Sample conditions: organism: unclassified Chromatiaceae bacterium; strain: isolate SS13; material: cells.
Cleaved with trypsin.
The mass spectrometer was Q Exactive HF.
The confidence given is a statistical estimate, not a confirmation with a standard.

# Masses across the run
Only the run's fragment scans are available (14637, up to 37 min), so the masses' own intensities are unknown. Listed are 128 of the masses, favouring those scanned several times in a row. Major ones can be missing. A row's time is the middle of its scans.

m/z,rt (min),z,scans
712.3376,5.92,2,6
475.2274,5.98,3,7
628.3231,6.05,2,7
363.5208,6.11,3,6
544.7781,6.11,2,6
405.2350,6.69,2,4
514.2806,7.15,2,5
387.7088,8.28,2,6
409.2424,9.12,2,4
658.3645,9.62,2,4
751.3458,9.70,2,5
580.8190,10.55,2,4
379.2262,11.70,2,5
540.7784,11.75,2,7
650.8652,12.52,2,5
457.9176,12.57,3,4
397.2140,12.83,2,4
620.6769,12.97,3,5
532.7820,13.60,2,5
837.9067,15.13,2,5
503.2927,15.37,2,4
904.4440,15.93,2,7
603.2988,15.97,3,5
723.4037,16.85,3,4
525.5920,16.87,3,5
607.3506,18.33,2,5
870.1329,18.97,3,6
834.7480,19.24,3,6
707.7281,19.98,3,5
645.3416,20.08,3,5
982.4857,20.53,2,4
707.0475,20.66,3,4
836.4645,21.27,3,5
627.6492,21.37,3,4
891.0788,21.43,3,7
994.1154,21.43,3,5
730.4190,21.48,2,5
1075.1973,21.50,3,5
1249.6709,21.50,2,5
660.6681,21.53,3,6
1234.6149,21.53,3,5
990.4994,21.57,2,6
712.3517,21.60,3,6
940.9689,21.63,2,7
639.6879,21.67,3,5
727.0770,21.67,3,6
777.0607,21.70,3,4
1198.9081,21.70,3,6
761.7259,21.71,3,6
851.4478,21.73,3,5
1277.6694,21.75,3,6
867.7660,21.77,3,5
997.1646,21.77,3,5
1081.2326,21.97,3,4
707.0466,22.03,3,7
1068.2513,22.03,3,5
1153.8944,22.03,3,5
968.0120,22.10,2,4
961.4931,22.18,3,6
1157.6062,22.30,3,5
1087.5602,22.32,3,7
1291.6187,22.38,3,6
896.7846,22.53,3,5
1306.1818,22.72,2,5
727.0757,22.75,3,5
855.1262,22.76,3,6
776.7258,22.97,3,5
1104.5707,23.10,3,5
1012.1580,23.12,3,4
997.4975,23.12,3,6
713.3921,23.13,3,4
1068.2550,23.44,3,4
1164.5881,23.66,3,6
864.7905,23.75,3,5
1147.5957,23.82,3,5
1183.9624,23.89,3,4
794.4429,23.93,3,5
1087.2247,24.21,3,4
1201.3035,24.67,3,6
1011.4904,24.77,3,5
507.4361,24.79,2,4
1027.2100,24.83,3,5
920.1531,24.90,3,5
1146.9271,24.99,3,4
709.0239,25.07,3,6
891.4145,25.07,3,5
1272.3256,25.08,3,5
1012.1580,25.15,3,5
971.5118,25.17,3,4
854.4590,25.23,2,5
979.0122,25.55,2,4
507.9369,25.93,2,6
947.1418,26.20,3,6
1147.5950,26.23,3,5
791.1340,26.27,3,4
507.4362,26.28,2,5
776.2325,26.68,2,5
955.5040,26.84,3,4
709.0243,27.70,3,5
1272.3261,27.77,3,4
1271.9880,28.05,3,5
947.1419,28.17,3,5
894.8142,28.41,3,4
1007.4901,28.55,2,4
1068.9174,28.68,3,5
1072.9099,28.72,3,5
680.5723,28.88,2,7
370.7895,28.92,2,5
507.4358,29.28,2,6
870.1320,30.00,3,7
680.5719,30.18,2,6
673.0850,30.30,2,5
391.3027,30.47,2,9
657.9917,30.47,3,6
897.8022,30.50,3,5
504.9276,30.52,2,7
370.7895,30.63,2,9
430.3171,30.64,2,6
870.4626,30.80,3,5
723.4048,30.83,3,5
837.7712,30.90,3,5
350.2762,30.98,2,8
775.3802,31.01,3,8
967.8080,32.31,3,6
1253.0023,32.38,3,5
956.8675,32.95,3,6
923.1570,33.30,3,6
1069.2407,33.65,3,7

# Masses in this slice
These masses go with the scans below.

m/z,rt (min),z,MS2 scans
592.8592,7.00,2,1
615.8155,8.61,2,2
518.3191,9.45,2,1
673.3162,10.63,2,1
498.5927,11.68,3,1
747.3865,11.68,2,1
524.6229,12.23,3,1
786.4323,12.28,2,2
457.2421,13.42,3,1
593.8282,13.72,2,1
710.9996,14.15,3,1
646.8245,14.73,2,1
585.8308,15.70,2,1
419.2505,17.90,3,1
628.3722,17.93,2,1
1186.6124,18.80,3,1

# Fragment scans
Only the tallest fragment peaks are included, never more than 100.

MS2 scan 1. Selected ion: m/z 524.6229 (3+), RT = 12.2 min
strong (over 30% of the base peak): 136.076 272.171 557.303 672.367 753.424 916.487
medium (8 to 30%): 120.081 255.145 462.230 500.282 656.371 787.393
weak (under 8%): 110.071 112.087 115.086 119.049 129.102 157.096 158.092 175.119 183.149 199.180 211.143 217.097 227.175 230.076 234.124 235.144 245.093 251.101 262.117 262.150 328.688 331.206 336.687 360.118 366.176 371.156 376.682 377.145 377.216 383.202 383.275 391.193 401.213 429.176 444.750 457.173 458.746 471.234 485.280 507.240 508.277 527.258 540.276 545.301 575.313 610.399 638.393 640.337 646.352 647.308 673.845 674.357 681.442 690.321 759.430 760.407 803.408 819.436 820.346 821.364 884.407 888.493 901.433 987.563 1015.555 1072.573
Putative peptide: IIRPSADYVGVEPR
Probability: 0.99
Assigned peaks:
immonium R-NH3 112.087
int. VG-CO 129.102
immonium Y 136.076
int. VG 157.096
y1-NH3 158.092
y1 175.119
a2 199.180
b2 227.175
y2-NH3 255.145
y2 272.171
y6 2+ 328.688
int. PSAD 371.156
b7 2+ 377.216
y3-H2O 383.202
b3 383.275
y3 401.213
b8 2+ 458.746
y4 500.282
b9 2+ 508.277
y5-NH3 540.276
y5 557.303
a6 610.399
b6 638.393
y6 656.371
b7 753.424
y7 819.436
a8 888.493
b8 916.487
a9 987.563
b9 1015.555
b10 1072.573

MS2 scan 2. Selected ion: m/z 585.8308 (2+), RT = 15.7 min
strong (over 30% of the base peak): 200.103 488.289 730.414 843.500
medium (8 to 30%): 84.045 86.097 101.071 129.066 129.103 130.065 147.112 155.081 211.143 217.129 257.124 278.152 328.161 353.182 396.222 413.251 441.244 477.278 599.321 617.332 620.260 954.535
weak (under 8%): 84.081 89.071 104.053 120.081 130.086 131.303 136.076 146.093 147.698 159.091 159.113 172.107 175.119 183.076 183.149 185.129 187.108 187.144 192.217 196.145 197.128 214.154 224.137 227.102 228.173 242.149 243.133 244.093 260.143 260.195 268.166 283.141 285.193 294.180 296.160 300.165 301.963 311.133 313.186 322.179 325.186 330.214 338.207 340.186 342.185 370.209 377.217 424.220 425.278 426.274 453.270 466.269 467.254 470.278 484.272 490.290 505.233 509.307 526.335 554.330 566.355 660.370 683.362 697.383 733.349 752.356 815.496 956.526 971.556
Putative peptide: AGAQLLEPIMK
Probability: 0.65
Other possibilities: AGAQLIEPIMK (prob. 0.30)
These differ only by I and L, which have the same mass.
Assigned peaks for the leading candidate:
immonium E-H2O 84.045
immonium K-NH3 84.081
immonium L/I 86.097
a2 101.071
immonium M 104.053
b2 129.066
y1-H2O 129.103
y1-NH3 130.086
y1 147.112
a3 172.107
int. PI-CO 183.149
b3 200.103
int. PI 211.143
int. QL-CO 214.154
int. EP 227.102
int. QL 242.149
int. LE 243.133
int. GAQ 257.124
y2-H2O 260.143
y2 278.152
y5-H2O 2+ 300.165
b4-NH3 311.133
int. AQL 313.186
b4 328.161
int. LEP 340.186
int. PIM 342.185
int. GAQL 370.209
y7-H2O 2+ 413.251
b5-NH3 424.220
b5 441.244
int. LLEP 453.270
y4-H2O 470.278
y8-H2O 2+ 477.278
int. QLLE 484.272
y4 488.289
a6 526.335
b6 554.330
y5-H2O 599.321
y5 617.332
y6 730.414
y7 843.500
y8-NH3 954.535
y8 971.556

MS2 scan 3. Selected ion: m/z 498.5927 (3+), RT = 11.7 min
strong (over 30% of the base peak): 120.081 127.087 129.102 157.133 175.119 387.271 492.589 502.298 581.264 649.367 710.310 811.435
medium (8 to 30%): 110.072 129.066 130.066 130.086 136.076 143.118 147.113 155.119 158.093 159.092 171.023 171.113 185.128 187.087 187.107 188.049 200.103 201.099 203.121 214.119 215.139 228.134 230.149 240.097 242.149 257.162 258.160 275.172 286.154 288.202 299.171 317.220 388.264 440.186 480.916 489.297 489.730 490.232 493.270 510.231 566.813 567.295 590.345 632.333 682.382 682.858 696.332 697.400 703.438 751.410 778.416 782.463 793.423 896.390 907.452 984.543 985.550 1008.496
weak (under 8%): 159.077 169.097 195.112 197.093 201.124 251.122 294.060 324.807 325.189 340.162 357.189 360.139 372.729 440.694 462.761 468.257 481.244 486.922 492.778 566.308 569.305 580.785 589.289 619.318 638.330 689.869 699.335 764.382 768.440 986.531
Putative peptide: QQTKTEEFDVIR
Probability: 0.99
Assigned peaks:
immonium F 120.081
y1-NH3 158.093
y1 175.119
b2-NH3 240.097
y2 288.202
y5 2+ 325.189
b3-H2O 340.162
int. TEE 360.139
y3 387.271
b4-H2O 468.257
prec-H2O 3+ 492.589
y4 502.298
b5-H2O 569.305
y10 2+ 619.318
y5 649.367
b6-NH3 699.335
y6 778.416
y7 907.452
y8 1008.496

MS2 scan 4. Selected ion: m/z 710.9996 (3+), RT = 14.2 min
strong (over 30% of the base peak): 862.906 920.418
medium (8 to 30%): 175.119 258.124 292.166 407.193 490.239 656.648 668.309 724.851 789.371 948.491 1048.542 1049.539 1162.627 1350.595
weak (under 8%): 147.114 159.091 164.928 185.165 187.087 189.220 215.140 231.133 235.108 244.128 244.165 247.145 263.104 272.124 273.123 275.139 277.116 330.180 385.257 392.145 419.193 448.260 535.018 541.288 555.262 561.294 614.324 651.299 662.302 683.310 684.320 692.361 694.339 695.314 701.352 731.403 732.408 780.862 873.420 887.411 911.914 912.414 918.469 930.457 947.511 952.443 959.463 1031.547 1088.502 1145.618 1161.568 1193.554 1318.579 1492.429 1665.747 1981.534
Putative peptide: YKDFEIPEQYRGDWER
Probability: 0.99
Assigned peaks:
immonium W 159.091
y1 175.119
int. DF-CO 235.108
int. KD 244.128
int. DF 263.104
b2-NH3 275.139
int. FE 277.116
b2 292.166
int. DFE 392.145
b3 407.193
y3 490.239
y8 2+ 555.262
y15 3+ 656.648
y10 2+ 668.309
b5 683.310
y11 2+ 724.851
y12-NH3 2+ 780.862
y12 2+ 789.371
y13 2+ 862.906
y14-NH3 2+ 911.914
y14-NH3 2+ isotope 912.414
y14 2+ 920.418
y10-NH3 1318.579

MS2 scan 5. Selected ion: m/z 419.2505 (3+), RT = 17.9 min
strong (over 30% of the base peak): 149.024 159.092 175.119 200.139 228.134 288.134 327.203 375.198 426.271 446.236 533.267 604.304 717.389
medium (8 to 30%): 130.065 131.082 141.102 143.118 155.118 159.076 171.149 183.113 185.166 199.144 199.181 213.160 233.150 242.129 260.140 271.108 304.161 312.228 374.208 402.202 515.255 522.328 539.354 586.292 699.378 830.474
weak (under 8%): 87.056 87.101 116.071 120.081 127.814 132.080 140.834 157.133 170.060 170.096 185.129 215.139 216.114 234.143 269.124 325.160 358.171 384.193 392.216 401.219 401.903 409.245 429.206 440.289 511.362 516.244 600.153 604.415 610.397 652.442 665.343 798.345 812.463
Putative peptide: NIVVILASAAER
Probability: 0.99
Assigned peaks:
a1 87.056
int. AS-CO 131.082
int. LA-CO 157.133
int. AS 159.076
int. VV-CO 171.149
y1 175.119
int. LA 185.129
int. IV-CO 185.166
int. VV 199.144
a2 200.139
int. IV 213.160
b2 228.134
y2 304.161
int. IVV 312.228
b3 327.203
y3-NH3 358.171
y3 375.198
b4-NH3 409.245
b4 426.271
y4-NH3 429.206
y4 446.236
a5 511.362
y5-H2O 515.255
y5-NH3 516.244
b5-NH3 522.328
y5 533.267
b5 539.354
y6-H2O 586.292
y6 604.304
b6 652.442
y7-H2O 699.378
y7 717.389
y8-H2O 812.463
y8 830.474

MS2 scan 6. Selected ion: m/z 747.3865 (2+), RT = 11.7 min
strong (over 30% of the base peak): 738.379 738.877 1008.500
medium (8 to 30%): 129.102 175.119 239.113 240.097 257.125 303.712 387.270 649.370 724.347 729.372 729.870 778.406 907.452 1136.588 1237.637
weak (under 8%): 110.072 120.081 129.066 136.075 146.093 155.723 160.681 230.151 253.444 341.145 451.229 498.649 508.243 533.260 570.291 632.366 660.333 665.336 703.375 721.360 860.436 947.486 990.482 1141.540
Same neutral mass as scan 3, in a different charge state and at about the same time. Recurring here: that scan's y1, y3, y5, y6, y7 and y8.
Putative peptide: QQTKTEEFDVIR
Probability: 0.98
Assigned peaks:
immonium F 120.081
y1 175.119
int. TK 230.151
b2-H2O 239.113
b2-NH3 240.097
b2 257.125
b3-NH3 341.145
y3 387.270
b5-NH3 570.291
y5 649.370
b11 2+ 660.333
prec-H2O 2+ 738.379
prec-NH3 2+ 738.877
y6 778.406
y7 907.452
y8-H2O 990.482
y8 1008.500
y9 1136.588
y10 1237.637

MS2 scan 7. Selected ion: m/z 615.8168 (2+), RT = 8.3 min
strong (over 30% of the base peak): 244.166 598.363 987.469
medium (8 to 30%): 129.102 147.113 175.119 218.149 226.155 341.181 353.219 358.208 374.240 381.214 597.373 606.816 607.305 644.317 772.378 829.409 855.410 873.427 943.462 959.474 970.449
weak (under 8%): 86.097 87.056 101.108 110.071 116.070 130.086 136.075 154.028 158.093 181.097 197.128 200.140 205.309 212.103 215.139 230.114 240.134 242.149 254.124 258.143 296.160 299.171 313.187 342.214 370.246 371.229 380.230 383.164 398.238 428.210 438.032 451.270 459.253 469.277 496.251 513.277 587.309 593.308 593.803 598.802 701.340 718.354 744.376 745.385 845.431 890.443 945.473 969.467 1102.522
Putative peptide: NREIMGATNPK
Probability: 0.99
Assigned peaks:
immonium L/I 86.097
a1 87.056
immonium K 101.108
y1-H2O 129.102
y1-NH3 130.086
y1 147.113
int. NP 212.103
y2-H2O 226.155
int. GAT 230.114
y2 244.166
b2-NH3 254.124
y3-NH3 341.181
y3 358.208
b3-NH3 383.164
b8-H2O 2+ 428.210
y4 459.253
b4-NH3 496.251
b4 513.277
y6 587.309
prec-H2O 2+ 606.816
prec-NH3 2+ 607.305
b5 644.317
b6 701.340
y7 718.354
b7 772.378
a8 845.431
b8-H2O 855.410
b8 873.427
y9-NH3 943.462
a9 959.474
b9-H2O 969.467
b9-NH3 970.449
b9 987.469

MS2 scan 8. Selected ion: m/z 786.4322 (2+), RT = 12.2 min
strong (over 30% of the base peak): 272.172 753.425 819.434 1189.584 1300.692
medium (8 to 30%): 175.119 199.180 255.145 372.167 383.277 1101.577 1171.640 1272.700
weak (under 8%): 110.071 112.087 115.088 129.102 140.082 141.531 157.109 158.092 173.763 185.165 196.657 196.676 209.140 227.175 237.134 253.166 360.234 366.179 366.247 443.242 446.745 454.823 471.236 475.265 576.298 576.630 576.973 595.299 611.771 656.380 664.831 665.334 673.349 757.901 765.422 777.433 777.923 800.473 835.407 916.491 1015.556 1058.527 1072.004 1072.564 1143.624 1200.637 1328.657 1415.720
Same neutral mass as scan 1, in a different charge state and at about the same time. The peaks in common include that scan's b3, b7, b8, b9, y1, y2, y6 and y7.
Putative peptide: IIRPSADYVGVEPR
Probability: 0.99
Assigned peaks:
immonium R-NH3 112.087
y1-H2O 157.109
y1-NH3 158.092
y1 175.119
a2 199.180
b2 227.175
y2-NH3 255.145
y2 272.172
b3-NH3 366.247
b3 383.277
y11 2+ 595.299
y6 656.380
y12-NH3 2+ 664.831
y12-NH3 2+ isotope 665.334
y12 2+ 673.349
b7 753.425
prec-H2O 2+ 777.433
prec-NH3 2+ 777.923
y7 819.434
b8 916.491
b9 1015.556
b11 1171.640
y11 1189.584
a12 1272.700
b12 1300.692
y12-NH3 1328.657

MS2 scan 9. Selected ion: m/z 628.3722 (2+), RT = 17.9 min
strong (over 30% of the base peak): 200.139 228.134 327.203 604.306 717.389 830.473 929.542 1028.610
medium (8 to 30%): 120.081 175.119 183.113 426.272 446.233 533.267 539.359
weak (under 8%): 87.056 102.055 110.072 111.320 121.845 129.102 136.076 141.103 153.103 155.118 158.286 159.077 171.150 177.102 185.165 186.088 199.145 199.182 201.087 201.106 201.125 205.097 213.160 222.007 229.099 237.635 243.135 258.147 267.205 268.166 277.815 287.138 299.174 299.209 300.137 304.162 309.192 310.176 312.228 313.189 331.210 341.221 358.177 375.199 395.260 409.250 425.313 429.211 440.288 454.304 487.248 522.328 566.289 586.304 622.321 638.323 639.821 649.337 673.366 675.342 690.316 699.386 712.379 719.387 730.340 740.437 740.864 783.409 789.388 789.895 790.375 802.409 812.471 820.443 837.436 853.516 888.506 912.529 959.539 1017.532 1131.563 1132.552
The same neutral mass as scan 5, at another charge and at about the same time. Shared peaks include that scan's y1, y2, y3, y4, y5, y6, y7 and y8.
Putative peptide: NIVVILASAAER
Probability: 0.99
Assigned peaks:
a1 87.056
immonium E 102.055
int. AS 159.077
int. VV-CO 171.150
y1 175.119
int. IV-CO 185.165
int. VV 199.145
a2 200.139
int. AE 201.087
int. IV 213.160
b2 228.134
y2-NH3 287.138
a3 299.209
y2 304.162
b3-H2O 309.192
b3-NH3 310.176
int. IVV 312.228
b3 327.203
y3 375.199
int. IVVI 425.313
b4 426.272
y4-NH3 429.211
y4 446.233
b5-NH3 522.328
y5 533.267
b5 539.359
y6 604.306
y7 717.389
y8-H2O 812.471
y8 830.473
y9 929.542
y10 1028.610

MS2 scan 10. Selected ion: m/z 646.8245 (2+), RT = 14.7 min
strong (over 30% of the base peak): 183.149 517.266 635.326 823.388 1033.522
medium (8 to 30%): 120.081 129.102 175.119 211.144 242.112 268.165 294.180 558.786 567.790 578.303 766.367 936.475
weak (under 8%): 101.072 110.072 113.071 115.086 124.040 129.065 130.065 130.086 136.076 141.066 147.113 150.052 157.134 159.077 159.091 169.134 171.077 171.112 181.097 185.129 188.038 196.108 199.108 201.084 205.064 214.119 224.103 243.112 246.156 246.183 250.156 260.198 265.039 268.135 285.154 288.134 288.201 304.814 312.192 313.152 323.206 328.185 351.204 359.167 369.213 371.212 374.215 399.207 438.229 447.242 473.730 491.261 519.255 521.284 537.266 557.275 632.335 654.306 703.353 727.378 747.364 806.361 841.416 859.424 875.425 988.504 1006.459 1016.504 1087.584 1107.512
Putative peptide: ASTPLGMGGFGAAR
Probability: 0.99
Assigned peaks:
int. GA-CO 101.072
immonium F 120.081
int. GA 129.065
b2-H2O 141.066
b2 159.077
int. LG 171.112
y1 175.119
int. TP-H2O 181.097
int. PL-CO 183.149
int. TP 199.108
int. PL 211.144
b3-H2O 242.112
y2 246.156
int. PLG 268.165
int. TPL-H2O 294.180
int. TPL 312.192
int. TPLG 369.213
y4 374.215
int. PLGM 399.207
y11 2+ 517.266
y5 521.284
y12-H2O 2+ 558.786
y12 2+ 567.790
y6 578.303
y7 635.326
y8 766.367
y9-NH3 806.361
y9 823.388
y10 936.475
y11-NH3 1016.504
y11 1033.522

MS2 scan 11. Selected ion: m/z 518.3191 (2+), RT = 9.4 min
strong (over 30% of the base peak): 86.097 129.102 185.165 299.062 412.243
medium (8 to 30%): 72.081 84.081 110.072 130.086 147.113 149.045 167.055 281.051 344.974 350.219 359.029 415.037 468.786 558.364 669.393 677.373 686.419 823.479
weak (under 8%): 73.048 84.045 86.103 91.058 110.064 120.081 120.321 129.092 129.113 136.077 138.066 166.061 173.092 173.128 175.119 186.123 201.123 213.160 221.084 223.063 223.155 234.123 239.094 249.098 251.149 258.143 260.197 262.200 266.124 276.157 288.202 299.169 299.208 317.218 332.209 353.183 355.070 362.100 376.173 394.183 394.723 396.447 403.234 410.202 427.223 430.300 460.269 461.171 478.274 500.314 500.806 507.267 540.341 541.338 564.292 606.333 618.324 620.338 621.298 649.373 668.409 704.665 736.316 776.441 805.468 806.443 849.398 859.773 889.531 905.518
Putative peptide: VIHQQLGIK
Probability: 0.99
Assigned peaks:
immonium V 72.081
immonium Q-NH3 84.045
immonium K-NH3 84.081
immonium L/I 86.097
immonium H 110.072
y1-H2O 129.102
y1-NH3 130.086
y1 147.113
a2 185.165
b2 213.160
int. IH-CO 223.155
int. IH 251.149
y2 260.197
int. HQ 266.124
int. QLG 299.169
y3-H2O 299.208
y3 317.218
b3-H2O 332.209
b3 350.219
int. HQQ 394.183
y7 2+ 412.243
y4 430.300
b4-H2O 460.269
y8 2+ 468.786
b4 478.274
int. IHQQ 507.267
y5-NH3 541.338
y5 558.364
b5 606.333
y6-NH3 669.393
y6 686.419
b7 776.441
y7 823.479
b8 889.531

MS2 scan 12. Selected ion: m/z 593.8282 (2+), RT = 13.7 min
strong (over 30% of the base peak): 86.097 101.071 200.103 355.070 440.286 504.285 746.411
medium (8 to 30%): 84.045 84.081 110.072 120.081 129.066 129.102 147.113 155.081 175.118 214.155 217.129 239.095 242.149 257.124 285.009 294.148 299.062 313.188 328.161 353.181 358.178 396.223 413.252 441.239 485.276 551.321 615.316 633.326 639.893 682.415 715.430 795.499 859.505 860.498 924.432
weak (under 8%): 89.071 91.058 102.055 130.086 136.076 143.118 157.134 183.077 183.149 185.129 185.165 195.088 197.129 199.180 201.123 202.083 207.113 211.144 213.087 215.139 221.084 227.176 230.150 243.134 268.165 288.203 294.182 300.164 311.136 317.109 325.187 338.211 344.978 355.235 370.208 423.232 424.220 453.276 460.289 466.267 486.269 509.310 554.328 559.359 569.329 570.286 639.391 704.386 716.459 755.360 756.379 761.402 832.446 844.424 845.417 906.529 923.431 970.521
Putative peptide: AGAQLLEPIM[+15.9949]K
Probability: 0.65
Other possibilities: AGAQLIEPIM[+15.9949]K (prob. 0.30)
These differ only by I and L, which have the same mass.
Assigned peaks for the leading candidate:
immonium E-H2O 84.045
immonium K-NH3 84.081
immonium L/I 86.097
a2 101.071
immonium E 102.055
b2 129.066
y1-H2O 129.102
y1-NH3 130.086
y1 147.113
int. PI-CO 183.149
int. LL-CO 199.180
b3 200.103
int. PI 211.144
int. QL-CO 214.155
int. LE-CO 215.139
int. LL 227.176
y2-CH4SO 230.150
int. QL 242.149
int. LE 243.134
int. GAQ 257.124
y2 294.148
a4 300.164
b4-NH3 311.136
int. AQL 313.188
b4 328.161
int. QLL 355.235
int. PIM[+15.9949] 358.178
int. GAQL 370.208
b5-H2O 423.232
b5-NH3 424.220
y4-CH4SO 440.286
y8-H2O 2+ 485.276
y4 504.285
b6 554.328
y5-CH4SO 569.329
y5-H2O 615.316
y5 633.326
y6-CH4SO 682.415
y6 746.411
y7-CH4SO 795.499
y8-NH3 970.521

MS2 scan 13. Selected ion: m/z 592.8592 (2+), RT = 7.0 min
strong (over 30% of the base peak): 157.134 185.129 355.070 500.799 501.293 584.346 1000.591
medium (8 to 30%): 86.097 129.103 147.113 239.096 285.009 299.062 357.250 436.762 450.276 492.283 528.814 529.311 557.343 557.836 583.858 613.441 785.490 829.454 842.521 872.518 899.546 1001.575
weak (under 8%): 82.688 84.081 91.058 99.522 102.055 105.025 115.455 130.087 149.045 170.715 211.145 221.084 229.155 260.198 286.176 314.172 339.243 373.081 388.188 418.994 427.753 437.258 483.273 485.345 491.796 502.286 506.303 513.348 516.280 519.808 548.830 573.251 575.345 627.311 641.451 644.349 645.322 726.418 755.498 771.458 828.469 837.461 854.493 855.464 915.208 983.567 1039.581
Putative peptide: AITGSNKRPLK
Probability: 0.99
Assigned peaks:
immonium K-NH3 84.081
immonium L/I 86.097
y1-H2O 129.103
y1-NH3 130.087
y1 147.113
a2 157.134
b2 185.129
int. PL 211.145
y2 260.198
b3 286.176
y3-H2O 339.243
y3 357.250
y8 2+ 450.276
y9-H2O 2+ 491.796
y9-NH3 2+ 492.283
y9 2+ 500.799
y4 513.348
b10 2+ 519.808
y10-NH3 2+ 548.830
y10 2+ 557.343
prec-H2O 2+ 583.858
prec-NH3 2+ 584.346
y5 641.451
y6 755.498
b8 828.469
y7 842.521
y8 899.546
y9-NH3 983.567
y9 1000.591
Probable second peptide in the scan: ALESGDKKPIK, 2+, precursor 593.35. Ions: b3 314.172, y4 485.345, b6 573.251, y5 613.441, y7 785.490, y8 872.518, b10 1039.581

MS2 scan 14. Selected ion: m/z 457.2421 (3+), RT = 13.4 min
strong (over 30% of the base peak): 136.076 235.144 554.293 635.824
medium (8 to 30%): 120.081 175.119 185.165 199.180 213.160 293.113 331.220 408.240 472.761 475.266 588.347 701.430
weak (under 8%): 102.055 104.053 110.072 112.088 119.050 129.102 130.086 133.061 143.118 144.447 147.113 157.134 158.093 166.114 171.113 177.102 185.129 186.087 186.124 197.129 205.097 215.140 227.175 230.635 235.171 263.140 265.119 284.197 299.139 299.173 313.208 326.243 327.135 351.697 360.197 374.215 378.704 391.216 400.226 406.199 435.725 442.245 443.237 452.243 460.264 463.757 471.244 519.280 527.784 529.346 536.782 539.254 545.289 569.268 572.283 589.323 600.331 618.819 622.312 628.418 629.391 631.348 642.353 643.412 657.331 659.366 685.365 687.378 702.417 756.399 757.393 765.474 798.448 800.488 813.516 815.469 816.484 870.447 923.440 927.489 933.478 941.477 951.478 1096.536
Putative peptide: VYYELLEERR
Probability: 0.99
Assigned peaks:
immonium E 102.055
immonium R-NH3 112.088
immonium Y 136.076
y1-NH3 158.093
y2 2+ 166.114
y1 175.119
int. LL-CO 199.180
int. LL 227.175
y3 2+ 230.635
a2 235.144
b2 263.140
int. YE-CO 265.119
int. YE 293.113
int. YY-CO 299.139
y2-H2O 313.208
int. YY 327.135
y2 331.220
y5 2+ 351.697
int. YEL 406.199
y6 2+ 408.240
y3-NH3 443.237
y3 460.264
y7-H2O 2+ 463.757
y7 2+ 472.761
int. YELL 519.280
y8-H2O 2+ 545.289
y8 2+ 554.293
y4-NH3 572.283
y9 2+ 635.824
y5-NH3 685.365
y6-NH3 798.448
y6 815.469
y7-NH3 927.489

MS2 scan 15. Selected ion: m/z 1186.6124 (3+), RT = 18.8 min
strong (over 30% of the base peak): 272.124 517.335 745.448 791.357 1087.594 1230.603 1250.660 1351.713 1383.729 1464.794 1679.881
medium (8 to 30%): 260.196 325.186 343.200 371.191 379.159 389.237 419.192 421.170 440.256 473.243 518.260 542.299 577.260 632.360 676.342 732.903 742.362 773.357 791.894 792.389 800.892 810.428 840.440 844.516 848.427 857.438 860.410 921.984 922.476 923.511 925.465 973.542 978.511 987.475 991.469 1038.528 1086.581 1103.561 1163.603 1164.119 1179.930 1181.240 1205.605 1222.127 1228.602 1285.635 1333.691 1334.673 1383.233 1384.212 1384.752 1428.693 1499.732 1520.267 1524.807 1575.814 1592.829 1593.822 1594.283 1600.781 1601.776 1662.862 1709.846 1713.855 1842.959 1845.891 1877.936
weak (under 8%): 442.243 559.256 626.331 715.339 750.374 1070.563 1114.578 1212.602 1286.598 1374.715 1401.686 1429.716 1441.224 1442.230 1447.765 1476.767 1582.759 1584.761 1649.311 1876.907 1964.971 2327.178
Putative peptide: VDGVFSADPVKDPTATLYSQLTYNEVLDKELK picked at isotope +2
Probability: 0.99
Assigned peaks:
y2 260.196
b3 272.124
a4 343.200
b4 371.191
int. YSQ 379.159
y3 389.237
int. DGVF 419.192
int. FSAD 421.170
y4 517.335
b5 518.260
y5 632.360
b7 676.342
y12 2+ 732.903
y6 745.448
b15 2+ 750.374
b8-H2O 773.357
b8 791.357
b16-H2O 2+ 791.894
b16-NH3 2+ 792.389
b16 2+ 800.892
y14 2+ 840.440
y7 844.516
b17-H2O 2+ 848.427
b17 2+ 857.438
y15 2+ 921.984
y8 973.542
y16 2+ 978.511
b10 987.475
y9-NH3 1070.563
y9 1087.594
y30 3+ 1114.578
y20 2+ 1163.603
prec-H2O 3+ 1179.930
b12-H2O 1212.602
b12 1230.603
y10 1250.660
y11-H2O 1333.691
y11-NH3 1334.673
y11 1351.713
y24-NH3 2+ 1374.715
y24 2+ 1383.233
y24 2+ isotope 1383.729
b14 1428.693
y12-NH3 1447.765
y12 1464.794
b15 1499.732
b28 2+ 1520.267
y13-NH3 1575.814
b16-H2O 1582.759
y13 1592.829
y13 isotope 1593.822
b16 1600.781
b16 isotope 1601.776
y14-NH3 1662.862
y14 1679.881
b17 1713.855
y15 1842.959
b18 1876.907

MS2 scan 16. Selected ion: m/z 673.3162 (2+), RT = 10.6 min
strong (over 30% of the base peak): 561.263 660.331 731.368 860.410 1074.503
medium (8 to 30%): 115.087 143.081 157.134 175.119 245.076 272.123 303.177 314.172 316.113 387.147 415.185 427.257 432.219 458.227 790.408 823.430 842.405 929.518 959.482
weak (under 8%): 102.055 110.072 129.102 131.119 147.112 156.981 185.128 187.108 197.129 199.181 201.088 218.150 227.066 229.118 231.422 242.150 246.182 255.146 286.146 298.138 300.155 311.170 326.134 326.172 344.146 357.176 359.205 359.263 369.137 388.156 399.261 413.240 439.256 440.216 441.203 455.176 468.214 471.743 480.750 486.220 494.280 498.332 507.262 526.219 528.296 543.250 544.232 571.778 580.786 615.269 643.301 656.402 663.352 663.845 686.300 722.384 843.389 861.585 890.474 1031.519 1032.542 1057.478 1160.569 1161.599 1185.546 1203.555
Putative peptide: AAEDVEAVEEQR
Probability: 0.99
Assigned peaks:
immonium E 102.055
a2 115.087
b2 143.081
y1 175.119
int. AE 201.088
int. ED-H2O 227.066
int. VE 229.118
int. ED 245.076
b3 272.123
y2-NH3 286.146
int. VEA 300.155
y2 303.177
int. AED 316.113
int. EDV-H2O 326.134
int. EDV 344.146
b4-H2O 369.137
b4 387.147
int. AEDV 415.185
y3 432.219
a5 458.227
b5-H2O 468.214
b5 486.220
y4-H2O 543.250
y4-NH3 544.232
y4 561.263
b6 615.269
y5-NH3 643.301
y5 660.331
b7 686.300
y6 731.368
y7-H2O 842.405
y7-NH3 843.389
y7 860.410
y8 959.482
y9-NH3 1057.478
y9 1074.503
y10-H2O 1185.546
y10 1203.555

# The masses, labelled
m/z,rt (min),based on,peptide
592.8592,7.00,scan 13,AITGSNKRPLK
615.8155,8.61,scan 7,NREIMGATNPK
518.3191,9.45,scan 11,VIHQQLGIK
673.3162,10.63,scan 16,AAEDVEAVEEQR
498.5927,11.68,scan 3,QQTKTEEFDVIR
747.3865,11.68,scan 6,QQTKTEEFDVIR
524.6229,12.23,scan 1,IIRPSADYVGVEPR
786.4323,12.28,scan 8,IIRPSADYVGVEPR
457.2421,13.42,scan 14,VYYELLEERR
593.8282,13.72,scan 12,AGAQLLEPIM[+15.9949]K (I or L uncertain)
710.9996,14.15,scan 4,YKDFEIPEQYRGDWER
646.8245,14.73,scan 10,ASTPLGMGGFGAAR
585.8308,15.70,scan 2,AGAQLLEPIMK (I or L uncertain)
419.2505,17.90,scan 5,NIVVILASAAER
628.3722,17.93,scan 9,NIVVILASAAER
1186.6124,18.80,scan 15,VDGVFSADPVKDPTATLYSQLTYNEVLDKELK picked at isotope +2